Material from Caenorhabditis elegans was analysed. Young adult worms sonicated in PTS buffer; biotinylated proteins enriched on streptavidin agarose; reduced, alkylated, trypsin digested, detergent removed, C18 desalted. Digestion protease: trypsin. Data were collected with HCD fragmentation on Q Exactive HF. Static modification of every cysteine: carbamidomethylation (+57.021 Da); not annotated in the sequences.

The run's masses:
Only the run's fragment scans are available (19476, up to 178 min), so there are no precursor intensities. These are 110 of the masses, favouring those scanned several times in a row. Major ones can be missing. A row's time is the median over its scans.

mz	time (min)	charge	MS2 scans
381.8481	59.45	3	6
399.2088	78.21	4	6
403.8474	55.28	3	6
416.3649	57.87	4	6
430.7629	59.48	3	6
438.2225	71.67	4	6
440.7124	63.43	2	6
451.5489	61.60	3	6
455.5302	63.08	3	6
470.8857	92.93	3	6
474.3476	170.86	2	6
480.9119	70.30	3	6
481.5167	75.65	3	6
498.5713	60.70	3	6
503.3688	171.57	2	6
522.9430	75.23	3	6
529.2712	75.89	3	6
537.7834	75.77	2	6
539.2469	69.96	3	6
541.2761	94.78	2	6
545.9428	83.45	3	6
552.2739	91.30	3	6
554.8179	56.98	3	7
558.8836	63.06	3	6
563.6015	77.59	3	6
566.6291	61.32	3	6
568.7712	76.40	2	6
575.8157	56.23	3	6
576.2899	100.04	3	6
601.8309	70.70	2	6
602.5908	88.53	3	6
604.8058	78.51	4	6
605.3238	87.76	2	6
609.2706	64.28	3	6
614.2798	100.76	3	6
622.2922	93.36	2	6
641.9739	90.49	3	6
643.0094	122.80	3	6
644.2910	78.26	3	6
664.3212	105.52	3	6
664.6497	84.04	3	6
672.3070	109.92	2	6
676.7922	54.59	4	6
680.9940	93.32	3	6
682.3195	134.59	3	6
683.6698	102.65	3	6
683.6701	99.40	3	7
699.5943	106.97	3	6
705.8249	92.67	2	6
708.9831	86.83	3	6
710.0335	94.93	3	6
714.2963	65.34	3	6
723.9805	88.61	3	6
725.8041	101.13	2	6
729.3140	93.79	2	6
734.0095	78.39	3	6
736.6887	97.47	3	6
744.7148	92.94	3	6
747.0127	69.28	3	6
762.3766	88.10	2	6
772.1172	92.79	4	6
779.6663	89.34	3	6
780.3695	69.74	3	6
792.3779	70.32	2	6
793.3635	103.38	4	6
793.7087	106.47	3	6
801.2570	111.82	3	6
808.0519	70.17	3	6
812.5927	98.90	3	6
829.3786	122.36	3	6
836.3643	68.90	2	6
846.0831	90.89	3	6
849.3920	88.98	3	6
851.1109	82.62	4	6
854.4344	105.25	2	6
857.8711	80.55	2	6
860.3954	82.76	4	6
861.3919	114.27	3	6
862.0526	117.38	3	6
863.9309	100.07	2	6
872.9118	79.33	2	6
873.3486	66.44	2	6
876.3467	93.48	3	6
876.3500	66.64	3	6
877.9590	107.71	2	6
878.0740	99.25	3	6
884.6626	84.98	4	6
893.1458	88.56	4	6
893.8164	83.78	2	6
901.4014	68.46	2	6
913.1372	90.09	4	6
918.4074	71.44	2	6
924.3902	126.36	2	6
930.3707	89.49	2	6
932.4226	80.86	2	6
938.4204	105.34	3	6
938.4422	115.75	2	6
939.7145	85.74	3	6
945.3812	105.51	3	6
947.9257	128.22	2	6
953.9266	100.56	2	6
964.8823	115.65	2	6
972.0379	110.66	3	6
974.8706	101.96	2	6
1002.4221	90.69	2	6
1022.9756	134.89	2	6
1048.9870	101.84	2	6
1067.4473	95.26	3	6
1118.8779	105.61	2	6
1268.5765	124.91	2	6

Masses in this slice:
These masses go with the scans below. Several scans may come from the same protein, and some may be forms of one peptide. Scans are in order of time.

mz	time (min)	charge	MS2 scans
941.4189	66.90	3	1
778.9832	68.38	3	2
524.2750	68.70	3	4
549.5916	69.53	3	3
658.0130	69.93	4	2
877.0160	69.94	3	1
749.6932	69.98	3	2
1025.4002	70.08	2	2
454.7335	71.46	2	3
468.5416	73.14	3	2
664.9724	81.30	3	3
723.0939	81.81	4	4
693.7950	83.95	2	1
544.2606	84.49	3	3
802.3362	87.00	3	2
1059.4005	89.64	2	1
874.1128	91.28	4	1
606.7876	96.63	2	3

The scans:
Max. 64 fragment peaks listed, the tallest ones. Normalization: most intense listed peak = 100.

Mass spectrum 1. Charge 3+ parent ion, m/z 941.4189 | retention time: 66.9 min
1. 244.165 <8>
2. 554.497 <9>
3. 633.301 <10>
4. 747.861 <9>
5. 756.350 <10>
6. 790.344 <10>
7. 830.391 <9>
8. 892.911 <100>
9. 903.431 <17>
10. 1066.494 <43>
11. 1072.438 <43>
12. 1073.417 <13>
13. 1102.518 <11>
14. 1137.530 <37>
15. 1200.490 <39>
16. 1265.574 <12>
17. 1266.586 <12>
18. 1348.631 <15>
Peak labels:
244.165 y2
1072.438 y10
1200.490 y12
790.344 b7
903.431 b8
1066.494 b9
1137.530 b10
1265.574 b11
633.301 b11 2+
747.861 b13 2+
830.391 y8-H3PO4
1102.518 y12-H3PO4
1348.631 b12-H2O
1266.586 b11 13C
Best hit: AISDHHELYAQTQQGAGSSTSNQS(ph)PK
Reliability: 0.45
Alternative assignments: AISDHHELYAQTQQGAGSSTS(ph)NQSPK 0.15; AISDHHELYAQTQQGAGSS(ph)TSNQSPK 0.15; AISDHHELYAQTQQGAGSST(ph)SNQSPK 0.10
Positional isomers that this scan does not fully resolve.
Protein: Transcription factor sma-9 (sma-9, Q7JM44), if the peptide is right

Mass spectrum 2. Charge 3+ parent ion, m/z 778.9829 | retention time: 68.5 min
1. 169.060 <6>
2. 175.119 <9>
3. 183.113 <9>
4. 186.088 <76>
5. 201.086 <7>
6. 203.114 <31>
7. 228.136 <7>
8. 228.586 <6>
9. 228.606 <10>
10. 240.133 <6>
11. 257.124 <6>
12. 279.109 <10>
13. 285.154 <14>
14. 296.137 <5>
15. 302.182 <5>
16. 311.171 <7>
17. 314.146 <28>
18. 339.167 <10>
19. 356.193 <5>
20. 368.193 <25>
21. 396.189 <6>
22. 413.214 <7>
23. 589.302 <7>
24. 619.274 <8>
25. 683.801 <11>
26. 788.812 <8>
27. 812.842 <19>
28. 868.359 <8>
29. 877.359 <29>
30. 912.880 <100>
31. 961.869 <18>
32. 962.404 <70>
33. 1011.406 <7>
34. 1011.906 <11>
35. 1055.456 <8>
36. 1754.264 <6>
Peak labels:
175.119 y1
589.302 y4
961.869 y15 2+
1011.406 y16 2+
186.088 b3
314.146 b4
413.214 b5
619.274 y10-H3PO4 2+
683.801 y11-H3PO4 2+
812.842 y13-H3PO4 2+
877.359 y14-H3PO4 2+
912.880 y15-H3PO4 2+
296.137 b4-H2O
396.189 b5-NH3
201.086 int. AE
228.136 int. QV
257.124 int. AGQ
285.154 int. GQV
356.193 int. AGQV
1011.906 y16 2+ 13C
Best hit: GAGQVAEEEEGS(ph)ETYEERER
Reliability: 0.60
Alternative assignments: GAGQVAEEEEGSET(ph)YEERER 0.30
Positional isomers that this scan does not fully resolve.
Protein: HECT-type E3 ubiquitin transferase (eel-1, U4PBY0)

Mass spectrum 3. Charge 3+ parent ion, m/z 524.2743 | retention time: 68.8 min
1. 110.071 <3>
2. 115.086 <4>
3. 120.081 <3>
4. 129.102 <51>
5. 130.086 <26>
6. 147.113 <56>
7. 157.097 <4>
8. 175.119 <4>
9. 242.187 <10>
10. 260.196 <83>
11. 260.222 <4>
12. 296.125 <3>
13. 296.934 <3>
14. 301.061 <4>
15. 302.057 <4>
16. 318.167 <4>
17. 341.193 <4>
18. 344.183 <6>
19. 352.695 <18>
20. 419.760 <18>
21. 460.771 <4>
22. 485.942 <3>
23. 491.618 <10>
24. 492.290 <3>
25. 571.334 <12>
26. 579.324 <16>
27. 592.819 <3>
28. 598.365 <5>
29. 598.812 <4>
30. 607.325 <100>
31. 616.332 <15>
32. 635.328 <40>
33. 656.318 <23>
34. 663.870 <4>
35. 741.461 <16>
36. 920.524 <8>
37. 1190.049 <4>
Peak labels:
147.113 y1
260.196 y2
741.461 y6
419.760 y7 2+
341.193 b3
656.318 b11 2+
129.102 y1-H2O
130.086 y1-NH3
242.187 y2-H2O
635.328 b6-H3PO4
318.167 b6-H3PO4 2+
607.325 b11-H3PO4 2+
663.870 b12-H3PO4 2+
157.097 a2
491.618 parent-H3PO4 3+
579.324 int. PPLRD
Best hit: SPRPQS(ph)PPLRDIK
Reliability: 0.95
Alternative assignments: none close
Protein: Transcription factor sma-9 (sma-9, Q7JM44)

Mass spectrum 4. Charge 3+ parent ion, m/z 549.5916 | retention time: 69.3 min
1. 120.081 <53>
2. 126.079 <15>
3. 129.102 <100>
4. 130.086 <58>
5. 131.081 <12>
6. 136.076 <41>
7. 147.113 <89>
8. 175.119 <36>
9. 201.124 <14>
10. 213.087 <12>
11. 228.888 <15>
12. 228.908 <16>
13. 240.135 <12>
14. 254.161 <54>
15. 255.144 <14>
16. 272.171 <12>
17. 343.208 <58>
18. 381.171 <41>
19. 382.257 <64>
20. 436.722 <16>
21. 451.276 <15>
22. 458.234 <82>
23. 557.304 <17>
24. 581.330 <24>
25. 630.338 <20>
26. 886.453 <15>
Peak labels:
147.113 y1
581.330 y5
254.161 b2
382.257 b3
381.171 b6 2+
129.102 y1-H2O
130.086 y1-NH3
451.276 b4-H3PO4
201.124 int. SL
213.087 int. PD
120.081 imm. F
Best hit: RPKS(ph)PDSAM(ox)FSSLK
Reliability: 0.90
Alternative assignments: none close
Protein: Tetratricopeptide repeat protein 7 N-terminal domain-containing protein (ttc-7, H2KYB6)

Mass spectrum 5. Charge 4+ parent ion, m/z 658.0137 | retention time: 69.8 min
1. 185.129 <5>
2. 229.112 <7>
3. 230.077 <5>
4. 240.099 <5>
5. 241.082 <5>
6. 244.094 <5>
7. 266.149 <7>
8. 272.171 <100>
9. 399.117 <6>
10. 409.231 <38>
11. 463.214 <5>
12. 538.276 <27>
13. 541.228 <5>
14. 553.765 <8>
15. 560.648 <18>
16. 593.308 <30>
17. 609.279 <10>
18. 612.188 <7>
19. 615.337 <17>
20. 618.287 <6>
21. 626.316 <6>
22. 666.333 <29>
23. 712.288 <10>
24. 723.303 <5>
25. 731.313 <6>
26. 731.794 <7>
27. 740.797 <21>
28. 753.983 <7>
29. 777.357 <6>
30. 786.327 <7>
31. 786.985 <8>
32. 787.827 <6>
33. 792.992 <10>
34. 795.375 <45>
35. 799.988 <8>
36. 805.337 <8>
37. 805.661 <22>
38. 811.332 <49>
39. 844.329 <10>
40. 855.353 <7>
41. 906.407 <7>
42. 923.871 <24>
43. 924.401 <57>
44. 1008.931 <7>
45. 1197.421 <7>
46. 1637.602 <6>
Peak labels:
272.171 y2
409.231 y3
538.276 y4
666.333 y5
795.375 y6
777.357 y6-H2O
906.407 y7-H2O
553.765 y9-H3PO4 2+
618.287 y10-H3PO4 2+
855.353 y14-H3PO4 2+
923.871 y15-H3PO4 2+
1008.931 y17-H3PO4 2+
230.077 int. DN
244.094 int. NE
Best hit: VGDNEGIHDDEDES(ph)LEEQEHPR
Reliability: 0.99
Alternative assignments: none close
Protein: Papilin (mlt-11, B9WRT9)

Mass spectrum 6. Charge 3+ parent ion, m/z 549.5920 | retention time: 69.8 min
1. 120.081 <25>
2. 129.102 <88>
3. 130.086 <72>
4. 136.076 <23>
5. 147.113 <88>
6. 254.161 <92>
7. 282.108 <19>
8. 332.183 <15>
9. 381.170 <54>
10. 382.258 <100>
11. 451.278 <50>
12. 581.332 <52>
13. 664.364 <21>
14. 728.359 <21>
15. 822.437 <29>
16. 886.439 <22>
Same precursor as scan 4. Recurring here: that scan's b2, b3, b6 2+, y1 and y5.
Peak labels:
147.113 y1
581.332 y5
728.359 y6
886.439 y8
254.161 b2
382.258 b3
381.170 b6 2+
129.102 y1-H2O
130.086 y1-NH3
664.364 y6-CH4SO
822.437 y8-CH4SO
451.278 b4-H3PO4
332.183 b6-H3PO4 2+
120.081 imm. F
Best hit: RPKS(ph)PDSAM(ox)FSSLK
Reliability: 0.99
Alternative assignments: none close
Protein: Tetratricopeptide repeat protein 7 N-terminal domain-containing protein (ttc-7, H2KYB6)

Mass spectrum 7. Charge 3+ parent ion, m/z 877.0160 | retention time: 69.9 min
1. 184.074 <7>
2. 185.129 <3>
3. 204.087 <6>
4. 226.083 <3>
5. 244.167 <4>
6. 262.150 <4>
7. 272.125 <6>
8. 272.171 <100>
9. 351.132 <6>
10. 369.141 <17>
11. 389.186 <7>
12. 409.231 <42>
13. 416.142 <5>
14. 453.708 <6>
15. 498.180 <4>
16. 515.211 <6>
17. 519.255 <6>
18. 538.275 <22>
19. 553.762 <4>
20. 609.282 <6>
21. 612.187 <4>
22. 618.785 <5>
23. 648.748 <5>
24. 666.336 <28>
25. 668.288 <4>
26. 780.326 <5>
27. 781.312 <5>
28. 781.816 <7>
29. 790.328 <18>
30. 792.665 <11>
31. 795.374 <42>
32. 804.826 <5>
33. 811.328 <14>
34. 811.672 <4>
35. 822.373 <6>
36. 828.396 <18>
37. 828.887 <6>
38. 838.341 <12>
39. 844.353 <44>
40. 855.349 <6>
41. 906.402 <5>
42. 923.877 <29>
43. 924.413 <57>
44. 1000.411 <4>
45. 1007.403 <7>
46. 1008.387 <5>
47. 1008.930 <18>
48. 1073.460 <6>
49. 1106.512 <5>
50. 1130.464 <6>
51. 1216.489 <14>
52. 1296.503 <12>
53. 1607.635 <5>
The same neutral mass as scan 5, at another charge and at about the same time. Recurring here: that scan's y2, y3, y4, y5 and y6.
Peak labels:
272.171 y2
409.231 y3
538.275 y4
666.336 y5
795.374 y6
924.413 y7
519.255 y8 2+
272.125 b3
515.211 b5
822.373 b8
1296.503 b12
648.748 b12 2+
389.186 y6-H2O 2+
906.402 y7-H2O
453.708 y7-H2O 2+
1106.512 y9-H3PO4
553.762 y9-H3PO4 2+
855.349 y14-H3PO4 2+
923.877 y15-H3PO4 2+
1008.930 y17-H3PO4 2+
1073.460 y18-H3PO4 2+
1216.489 y21-H3PO4 2+
369.141 b4-NH3
498.180 b5-NH3
668.288 b7-NH3
1607.635 b15-H3PO4
1130.464 b20-H3PO4 2+
844.353 parent-H3PO4 3+
416.142 int. GDNE
Best hit: VGDNEGIHDDEDES(ph)LEEQEHPR
Reliability: 0.99
Alternative assignments: none close
Protein: Papilin (mlt-11, B9WRT9)

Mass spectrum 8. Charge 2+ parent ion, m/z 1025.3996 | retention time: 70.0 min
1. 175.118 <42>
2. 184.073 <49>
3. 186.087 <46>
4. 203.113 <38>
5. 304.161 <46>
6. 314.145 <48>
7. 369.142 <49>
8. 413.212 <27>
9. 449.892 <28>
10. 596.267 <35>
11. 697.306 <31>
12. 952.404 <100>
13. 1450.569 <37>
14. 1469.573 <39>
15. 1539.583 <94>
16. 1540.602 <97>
Peak labels:
175.118 y1
304.161 y2
596.267 y4
186.087 b3
314.145 b4
413.212 b5
952.404 y8-H3PO4
Best hit: GAGQVAEEEEGS(ph)ETYEER
Reliability: 0.90
Alternative assignments: none close
Protein: HECT-type E3 ubiquitin transferase (eel-1, U4PBY0)

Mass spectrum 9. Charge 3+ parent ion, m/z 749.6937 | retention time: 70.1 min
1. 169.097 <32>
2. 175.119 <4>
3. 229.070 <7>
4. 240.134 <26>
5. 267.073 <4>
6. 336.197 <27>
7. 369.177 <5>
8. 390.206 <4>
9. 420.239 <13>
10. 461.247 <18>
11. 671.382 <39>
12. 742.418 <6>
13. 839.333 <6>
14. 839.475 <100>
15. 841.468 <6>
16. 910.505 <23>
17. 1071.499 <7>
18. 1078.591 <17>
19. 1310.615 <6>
Peak labels:
175.119 y1
390.206 y3
461.247 y4
671.382 y6
336.197 y6 2+
742.418 y7
839.475 y8
420.239 y8 2+
910.505 y9
1078.591 y11
267.073 b2
169.097 b2-H3PO4
240.134 b3-H3PO4
369.177 b4-H3PO4
1071.499 b10-H3PO4
1310.615 b13-H3PO4
Best hit: VS(ph)AEEEKTSQPAAPAPIATNR
Reliability: 0.98
Alternative assignments: none close
Protein: EH domain-binding protein 1 (ehbp-1, G5ECW3)

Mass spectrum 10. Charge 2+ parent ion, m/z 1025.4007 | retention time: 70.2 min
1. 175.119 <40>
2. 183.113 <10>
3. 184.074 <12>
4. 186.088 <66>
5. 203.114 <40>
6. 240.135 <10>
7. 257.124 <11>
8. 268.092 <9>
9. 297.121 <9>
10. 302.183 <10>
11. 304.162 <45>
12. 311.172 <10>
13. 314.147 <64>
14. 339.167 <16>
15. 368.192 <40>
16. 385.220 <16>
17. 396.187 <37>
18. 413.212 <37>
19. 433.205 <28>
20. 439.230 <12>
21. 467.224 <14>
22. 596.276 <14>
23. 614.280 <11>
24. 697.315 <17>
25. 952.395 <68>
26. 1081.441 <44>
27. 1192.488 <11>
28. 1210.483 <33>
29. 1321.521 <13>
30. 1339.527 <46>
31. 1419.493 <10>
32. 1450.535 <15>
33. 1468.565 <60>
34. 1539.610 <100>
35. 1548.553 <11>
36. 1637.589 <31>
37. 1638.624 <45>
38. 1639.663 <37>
The same precursor as scan 8 and at about the same time. The peaks in common include that scan's b3, b4, b5, y1 and y2.
Peak labels:
175.119 y1
304.162 y2
433.205 y3
697.315 y5
1637.589 y13
186.088 b3
314.147 b4
413.212 b5
952.395 y8-H3PO4
1081.441 y9-H3PO4
1210.483 y10-H3PO4
1339.527 y11-H3PO4
1419.493 y11-H2O
1468.565 y12-H3PO4
1548.553 y12-H2O
1539.610 y13-H3PO4
297.121 b4-NH3
396.187 b5-NH3
467.224 b6-NH3
385.220 a5
257.124 int. AGQ
Best hit: GAGQVAEEEEGS(ph)ETYEER
Reliability: 0.98
Alternative assignments: none close
Protein: HECT-type E3 ubiquitin transferase (eel-1, U4PBY0)

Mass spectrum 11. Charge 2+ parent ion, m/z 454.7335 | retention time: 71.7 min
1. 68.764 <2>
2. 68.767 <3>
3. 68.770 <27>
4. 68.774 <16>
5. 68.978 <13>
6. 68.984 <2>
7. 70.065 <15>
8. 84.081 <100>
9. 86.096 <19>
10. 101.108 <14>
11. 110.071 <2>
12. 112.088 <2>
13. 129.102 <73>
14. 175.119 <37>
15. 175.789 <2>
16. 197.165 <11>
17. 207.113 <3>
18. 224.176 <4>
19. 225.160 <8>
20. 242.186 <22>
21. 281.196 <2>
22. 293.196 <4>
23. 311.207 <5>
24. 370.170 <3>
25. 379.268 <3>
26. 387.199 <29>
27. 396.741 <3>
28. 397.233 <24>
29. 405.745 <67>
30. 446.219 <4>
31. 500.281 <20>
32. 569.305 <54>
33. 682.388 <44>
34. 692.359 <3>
Peak labels:
175.119 y1
387.199 y3
500.281 y4
242.186 b2
370.170 y3-NH3
569.305 y5-H3PO4
682.388 y6-H3PO4
224.176 b2-H2O
225.160 b2-NH3
311.207 b3-H3PO4
101.108 a1
405.745 parent-H3PO4 2+
446.219 parent-NH3 2+
70.065 imm. P
84.081 imm. K-NH3
86.096 imm. L/I
112.088 imm. R-NH3
Best hit: KLS(ph)IPDR
Reliability: 0.99
Alternative assignments: none close
Protein: Pharyngeal MARGginal cell marker (marg-1, H2KZY6)

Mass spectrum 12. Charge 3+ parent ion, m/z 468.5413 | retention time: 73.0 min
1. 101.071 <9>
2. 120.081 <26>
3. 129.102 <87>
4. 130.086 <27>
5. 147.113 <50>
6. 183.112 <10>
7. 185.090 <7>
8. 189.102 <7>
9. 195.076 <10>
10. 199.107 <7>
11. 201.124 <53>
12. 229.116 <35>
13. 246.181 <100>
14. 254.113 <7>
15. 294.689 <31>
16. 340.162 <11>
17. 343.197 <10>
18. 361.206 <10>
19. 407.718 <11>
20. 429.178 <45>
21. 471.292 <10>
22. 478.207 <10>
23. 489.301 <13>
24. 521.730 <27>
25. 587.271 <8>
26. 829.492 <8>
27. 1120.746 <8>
Peak labels:
147.113 y1
246.181 y2
361.206 y3
489.301 y4
294.689 y5 2+
129.102 y1-H2O
130.086 y1-NH3
343.197 y3-H2O
471.292 y4-H2O
407.718 y7-H2O 2+
101.071 a1
120.081 imm. F
Best hit: QES(ph)FEDVKDVK
Reliability: 0.99
Alternative assignments: none close
Protein: Transcription factor sma-9 (sma-9, Q7JM44)

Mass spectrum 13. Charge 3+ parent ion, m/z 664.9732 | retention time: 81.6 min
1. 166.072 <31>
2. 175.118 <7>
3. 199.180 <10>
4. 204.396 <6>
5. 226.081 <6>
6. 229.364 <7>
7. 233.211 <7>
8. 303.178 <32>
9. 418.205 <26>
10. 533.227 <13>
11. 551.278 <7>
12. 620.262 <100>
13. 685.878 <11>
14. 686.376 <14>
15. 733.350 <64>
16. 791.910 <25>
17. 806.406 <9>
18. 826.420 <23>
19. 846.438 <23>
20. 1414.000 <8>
Peak labels:
175.118 y1
303.178 y3
418.205 y4
533.227 y5
620.262 y6
733.350 y7
846.438 y8
685.878 y13 2+
791.910 y15 2+
826.420 y16-H3PO4 2+
226.081 b2-H2O
686.376 y13 2+ 13C
Best hit: ENS(ph)PDARPTVIISDDAGR
Reliability: 0.99
Alternative assignments: none close
Protein: Transcription factor sma-9 (sma-9, Q7JM44)

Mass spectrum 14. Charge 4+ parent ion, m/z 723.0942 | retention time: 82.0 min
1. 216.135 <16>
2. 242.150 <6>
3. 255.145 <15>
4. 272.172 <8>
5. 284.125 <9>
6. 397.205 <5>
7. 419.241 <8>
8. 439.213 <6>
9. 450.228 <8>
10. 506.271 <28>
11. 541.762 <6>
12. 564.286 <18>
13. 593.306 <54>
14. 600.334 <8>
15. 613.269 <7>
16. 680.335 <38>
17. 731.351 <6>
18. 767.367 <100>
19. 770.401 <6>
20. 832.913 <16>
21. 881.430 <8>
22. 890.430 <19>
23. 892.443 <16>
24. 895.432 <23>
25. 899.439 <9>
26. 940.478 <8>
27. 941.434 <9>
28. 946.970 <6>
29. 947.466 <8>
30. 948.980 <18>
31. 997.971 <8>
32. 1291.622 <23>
Peak labels:
272.172 y2
419.241 y3
506.271 y4
593.306 y5
680.335 y6
767.367 y7
895.432 y8
1291.622 y12
832.913 y16 2+
890.430 y17 2+
946.970 y18 2+
600.334 b5
613.269 b10 2+
941.434 b17 2+
997.971 b18 2+
255.145 y2-NH3
439.213 y8-H2O 2+
881.430 y17-H2O 2+
770.401 b7-H3PO4
899.439 b8-H3PO4
450.228 b8-H3PO4 2+
564.286 b10-H3PO4 2+
892.443 b17-H3PO4 2+
948.980 b18-H3PO4 2+
216.135 int. SK
242.150 int. LQ
284.125 int. PDA
397.205 int. PDAL
947.466 y18 2+ 13C
Best hit: LKKDDS(ph)TELDGTSKPDALQSSSSFPR
Reliability: 0.70
Alternative assignments: LKKDDST(ph)ELDGTSKPDALQSSSSFPR 0.25
Positional isomers that this scan does not fully resolve.
Protein: Transcription factor sma-9 (sma-9, Q7JM44)

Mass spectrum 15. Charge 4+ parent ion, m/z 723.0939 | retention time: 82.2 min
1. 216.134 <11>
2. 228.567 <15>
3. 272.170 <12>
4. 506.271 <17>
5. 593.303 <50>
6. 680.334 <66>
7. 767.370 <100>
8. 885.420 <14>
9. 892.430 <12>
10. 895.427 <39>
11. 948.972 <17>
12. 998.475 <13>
Peak labels:
272.170 y2
506.271 y4
593.303 y5
680.334 y6
767.370 y7
895.427 y8
892.430 b17-H3PO4 2+
948.972 b18-H3PO4 2+
Best hit: LKKDDSTELDGTS(ph)KPDALQSSSSFPR
Reliability: 0.35
Alternative assignments: LKKDDS(ph)TELDGTSKPDALQSSSSFPR 0.25; LKKDDST(ph)ELDGTSKPDALQSSSSFPR 0.15; LKKDDSTELDGT(ph)SKPDALQSSSSFPR 0.15
Positional isomers that this scan does not fully resolve.
Protein: Transcription factor sma-9 (sma-9, Q7JM44)

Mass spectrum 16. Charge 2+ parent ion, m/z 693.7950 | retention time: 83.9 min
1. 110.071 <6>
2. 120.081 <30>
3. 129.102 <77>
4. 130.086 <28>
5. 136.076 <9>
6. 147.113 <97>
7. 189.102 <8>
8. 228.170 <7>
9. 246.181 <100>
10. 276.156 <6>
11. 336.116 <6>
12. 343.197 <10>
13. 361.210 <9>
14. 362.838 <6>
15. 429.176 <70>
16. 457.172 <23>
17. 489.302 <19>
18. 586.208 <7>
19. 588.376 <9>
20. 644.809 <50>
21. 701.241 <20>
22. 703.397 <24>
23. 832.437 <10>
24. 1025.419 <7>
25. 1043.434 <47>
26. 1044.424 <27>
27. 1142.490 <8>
Against scan 12, this peptide measures about 17.03 Da lighter. Shared peaks include that scan's y1, y2, y3 and y4.
Peak labels:
147.113 y1
246.181 y2
361.210 y3
489.302 y4
588.376 y5
703.397 y6
832.437 y7
129.102 y1-H2O
130.086 y1-NH3
228.170 y2-H2O
343.197 y3-H2O
457.172 b4-H3PO4
586.208 b5-H3PO4
701.241 b6-H3PO4
1043.434 b9-H3PO4
1142.490 b10-H3PO4
644.809 parent-H3PO4 2+
120.081 imm. F
Best hit: (pyro)-QES(ph)FEDVKDVK
Reliability: 0.99
Alternative assignments: none close
Protein: Transcription factor sma-9 (sma-9, Q7JM44)

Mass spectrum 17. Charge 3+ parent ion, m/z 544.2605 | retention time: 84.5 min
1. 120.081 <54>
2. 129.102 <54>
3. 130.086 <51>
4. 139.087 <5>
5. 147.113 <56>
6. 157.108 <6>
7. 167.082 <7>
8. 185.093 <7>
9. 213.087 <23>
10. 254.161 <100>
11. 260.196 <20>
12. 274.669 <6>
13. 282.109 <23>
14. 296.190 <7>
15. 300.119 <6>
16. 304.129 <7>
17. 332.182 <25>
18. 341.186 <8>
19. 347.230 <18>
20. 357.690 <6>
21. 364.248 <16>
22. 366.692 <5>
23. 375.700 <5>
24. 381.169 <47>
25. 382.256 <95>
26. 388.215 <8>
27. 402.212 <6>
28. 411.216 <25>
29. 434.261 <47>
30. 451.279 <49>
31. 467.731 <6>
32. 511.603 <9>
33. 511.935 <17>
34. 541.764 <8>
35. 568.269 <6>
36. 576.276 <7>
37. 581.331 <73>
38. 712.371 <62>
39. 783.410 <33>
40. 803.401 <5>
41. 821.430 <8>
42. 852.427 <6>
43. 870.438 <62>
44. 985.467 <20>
Relative to scan 4, the neutral mass is about 15.99 Da lighter. Recurring here: that scan's b2, b3, b6 2+, y1 and y5.
Peak labels:
147.113 y1
260.196 y2
347.230 y3
434.261 y4
581.331 y5
712.371 y6
783.410 y7
870.438 y8
985.467 y9
541.764 y10 2+
254.161 b2
382.256 b3
381.169 b6 2+
129.102 y1-H2O
130.086 y1-NH3
852.427 y8-H2O
576.276 y11-H3PO4 2+
364.248 b3-H2O
451.279 b4-H3PO4
274.669 b5-H3PO4 2+
332.182 b6-H3PO4 2+
375.700 b7-H3PO4 2+
821.430 b8-H3PO4
411.216 b8-H3PO4 2+
511.603 parent-H3PO4 3+
185.093 int. PD-CO
213.087 int. PD
282.109 int. PDS-H2O
300.119 int. PDS
120.081 imm. F
Best hit: RPKS(ph)PDSAMFSSLK
Reliability: 0.99
Alternative assignments: none close
Protein: Tetratricopeptide repeat protein 7 N-terminal domain-containing protein (ttc-7, H2KYB6)

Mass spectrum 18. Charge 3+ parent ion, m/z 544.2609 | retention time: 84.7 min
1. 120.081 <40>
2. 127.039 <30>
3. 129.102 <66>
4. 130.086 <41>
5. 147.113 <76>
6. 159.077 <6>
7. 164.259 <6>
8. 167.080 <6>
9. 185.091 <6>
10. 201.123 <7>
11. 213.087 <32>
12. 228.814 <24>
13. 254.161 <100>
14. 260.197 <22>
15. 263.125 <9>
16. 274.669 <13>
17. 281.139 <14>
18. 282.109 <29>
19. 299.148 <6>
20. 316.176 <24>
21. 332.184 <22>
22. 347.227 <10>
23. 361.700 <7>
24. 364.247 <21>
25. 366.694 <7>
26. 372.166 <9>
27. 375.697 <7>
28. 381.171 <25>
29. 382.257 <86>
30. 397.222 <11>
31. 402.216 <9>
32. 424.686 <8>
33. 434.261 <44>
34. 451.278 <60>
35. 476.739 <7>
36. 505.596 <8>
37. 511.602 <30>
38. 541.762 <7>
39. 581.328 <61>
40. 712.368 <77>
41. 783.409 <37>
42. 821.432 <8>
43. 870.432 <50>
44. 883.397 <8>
Same precursor as scan 17 and at about the same time. Shared peaks include that scan's y2, y3, y4, y5, y6, y7, y8 and y10 2+.
Peak labels:
147.113 y1
260.197 y2
347.227 y3
434.261 y4
581.328 y5
712.368 y6
783.409 y7
870.432 y8
541.762 y10 2+
254.161 b2
382.257 b3
381.171 b6 2+
424.686 b7 2+
129.102 y1-H2O
130.086 y1-NH3
364.247 b3-H2O
451.278 b4-H3PO4
274.669 b5-H3PO4 2+
332.184 b6-H3PO4 2+
372.166 b6-H2O 2+
375.697 b7-H3PO4 2+
821.432 b8-H3PO4
476.739 b9-H3PO4 2+
511.602 parent-H3PO4 3+
159.077 int. SA
185.091 int. PD-CO
201.123 int. SL
213.087 int. PD
120.081 imm. F
Best hit: RPKS(ph)PDSAMFSSLK
Reliability: 0.99
Alternative assignments: none close
Protein: Tetratricopeptide repeat protein 7 N-terminal domain-containing protein (ttc-7, H2KYB6)

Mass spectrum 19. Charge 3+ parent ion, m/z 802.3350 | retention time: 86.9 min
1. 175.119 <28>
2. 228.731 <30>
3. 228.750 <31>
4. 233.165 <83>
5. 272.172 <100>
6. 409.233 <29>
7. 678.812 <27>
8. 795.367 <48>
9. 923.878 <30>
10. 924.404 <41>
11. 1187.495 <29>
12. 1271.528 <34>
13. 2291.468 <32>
Peak labels:
175.119 y1
272.172 y2
409.233 y3
795.367 y6
924.404 y7
1187.495 y9-NH3
923.878 y15-H3PO4 2+
233.165 a2
Best hit: FLSIHDDEDES(ph)LEEQEHPR
Reliability: 0.75
Alternative assignments: FLS(ph)IHDDEDESLEEQEHPR 0.15
Positional isomers that this scan does not fully resolve.
Protein: a variant or close relative of Papilin (mlt-11, B9WRT9)

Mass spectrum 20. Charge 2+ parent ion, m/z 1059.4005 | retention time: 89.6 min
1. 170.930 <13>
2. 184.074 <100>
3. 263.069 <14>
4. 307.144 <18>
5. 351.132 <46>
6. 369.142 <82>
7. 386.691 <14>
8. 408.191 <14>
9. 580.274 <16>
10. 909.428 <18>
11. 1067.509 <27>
Peak labels:
307.144 y2
408.191 y3
580.274 y5
909.428 y8
1067.509 y10
263.069 b2
Best hit: M(ox)DLS(ph)DDDYSATDLATTCK
Reliability: 0.80
Alternative assignments: M(ox)DLSDDDY(ph)SATDLATTCK 0.05
Positional isomers that this scan does not fully resolve.
Protein: Transcription factor sma-9 (sma-9, Q7JM44)

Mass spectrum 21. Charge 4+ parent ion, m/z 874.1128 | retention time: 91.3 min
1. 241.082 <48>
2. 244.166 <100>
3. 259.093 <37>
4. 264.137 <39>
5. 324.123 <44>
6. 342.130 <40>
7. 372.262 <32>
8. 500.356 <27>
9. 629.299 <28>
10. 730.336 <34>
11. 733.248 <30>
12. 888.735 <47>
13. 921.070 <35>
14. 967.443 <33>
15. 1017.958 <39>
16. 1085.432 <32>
Peak labels:
244.166 y2
372.262 y3
500.356 y4
921.070 y23 3+
733.248 b6
1085.432 b10
967.443 y16-H3PO4 2+
1017.958 y17-H3PO4 2+
342.130 b3-H2O
241.082 int. EE-H2O
259.093 int. EE
629.299 int. PPSAFE
Best hit: ETEEEDPPSAFETAQEFDT(ph)EDEEEEKKPK
Reliability: 0.75
Alternative assignments: ETEEEDPPSAFET(ph)AQEFDTEDEEEEKKPK 0.15
Positional isomers that this scan does not fully resolve.
Protein: SANT domain-containing protein (ada-2, Q19953)

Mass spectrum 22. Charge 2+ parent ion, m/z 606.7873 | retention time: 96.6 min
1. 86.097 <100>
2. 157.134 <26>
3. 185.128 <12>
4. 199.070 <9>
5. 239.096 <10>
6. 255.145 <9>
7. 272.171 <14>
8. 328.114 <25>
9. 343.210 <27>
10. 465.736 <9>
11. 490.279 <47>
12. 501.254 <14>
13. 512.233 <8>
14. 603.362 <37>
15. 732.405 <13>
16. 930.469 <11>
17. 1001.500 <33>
Peak labels:
272.171 y2
343.210 y3
490.279 y4
603.362 y5
732.405 y6
185.128 b2
255.145 y2-NH3
930.469 y8-H3PO4
465.736 y8-H3PO4 2+
1001.500 y9-H3PO4
501.254 y9-H3PO4 2+
512.233 b5-H3PO4
157.134 a2
86.097 imm. L/I
Best hit: IAS(ph)EEIFAPR
Reliability: 0.99
Alternative assignments: none close
Protein: Papilin (mlt-11, B9WRT9)

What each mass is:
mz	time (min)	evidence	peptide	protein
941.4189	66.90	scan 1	AISDHHELYAQTQQGAGSSTSNQS(ph)PK (only a guess)	sma-9, if the peptide is right
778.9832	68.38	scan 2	GAGQVAEEEEGS(ph)ETYEERER (site uncertain)	eel-1
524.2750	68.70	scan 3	SPRPQS(ph)PPLRDIK	sma-9
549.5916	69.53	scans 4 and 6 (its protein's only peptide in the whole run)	RPKS(ph)PDSAM(ox)FSSLK	ttc-7 (rests on one peptide)
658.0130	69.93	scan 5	VGDNEGIHDDEDES(ph)LEEQEHPR	mlt-11
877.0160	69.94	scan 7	VGDNEGIHDDEDES(ph)LEEQEHPR	mlt-11
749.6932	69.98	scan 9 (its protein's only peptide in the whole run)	VS(ph)AEEEKTSQPAAPAPIATNR	ehbp-1 (rests on one peptide)
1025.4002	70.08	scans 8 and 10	GAGQVAEEEEGS(ph)ETYEER	eel-1
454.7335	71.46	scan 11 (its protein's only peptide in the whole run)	KLS(ph)IPDR	marg-1 (rests on one peptide)
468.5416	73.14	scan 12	QES(ph)FEDVKDVK	sma-9
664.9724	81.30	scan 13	ENS(ph)PDARPTVIISDDAGR	sma-9
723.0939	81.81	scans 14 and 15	LKKDDS(ph)TELDGTSKPDALQSSSSFPR (site uncertain)	sma-9
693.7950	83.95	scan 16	(pyro)-QES(ph)FEDVKDVK	sma-9
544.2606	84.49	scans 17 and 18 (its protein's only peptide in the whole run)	RPKS(ph)PDSAMFSSLK	ttc-7 (rests on one peptide)
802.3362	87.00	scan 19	FLSIHDDEDES(ph)LEEQEHPR (site uncertain)	a variant or close relative of mlt-11
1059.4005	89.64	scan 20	M(ox)DLS(ph)DDDYSATDLATTCK (site uncertain)	sma-9
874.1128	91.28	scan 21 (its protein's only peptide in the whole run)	ETEEEDPPSAFETAQEFDT(ph)EDEEEEKKPK (site uncertain)	ada-2 (rests on one peptide)
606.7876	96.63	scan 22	IAS(ph)EEIFAPR	mlt-11

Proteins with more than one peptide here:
- Scans 2, 8 and 10: 2 peptides of HECT-type E3 ubiquitin transferase (eel-1, U4PBY0). These scans cover residues 2380-2399 of its 4185 residues.
- Scans 3, 12, 13, 14, 15, 16 and 20: 5 peptides of Transcription factor sma-9 (sma-9, Q7JM44). These scans cover residues 730-755, 1341-1371, 1376-1386 and 1388-1405 of its 2242 residues. Scan 1 may belong here too.
- Scans 5, 7, 19 and 22: 3 peptides of Papilin (mlt-11, B9WRT9) or of its close relatives.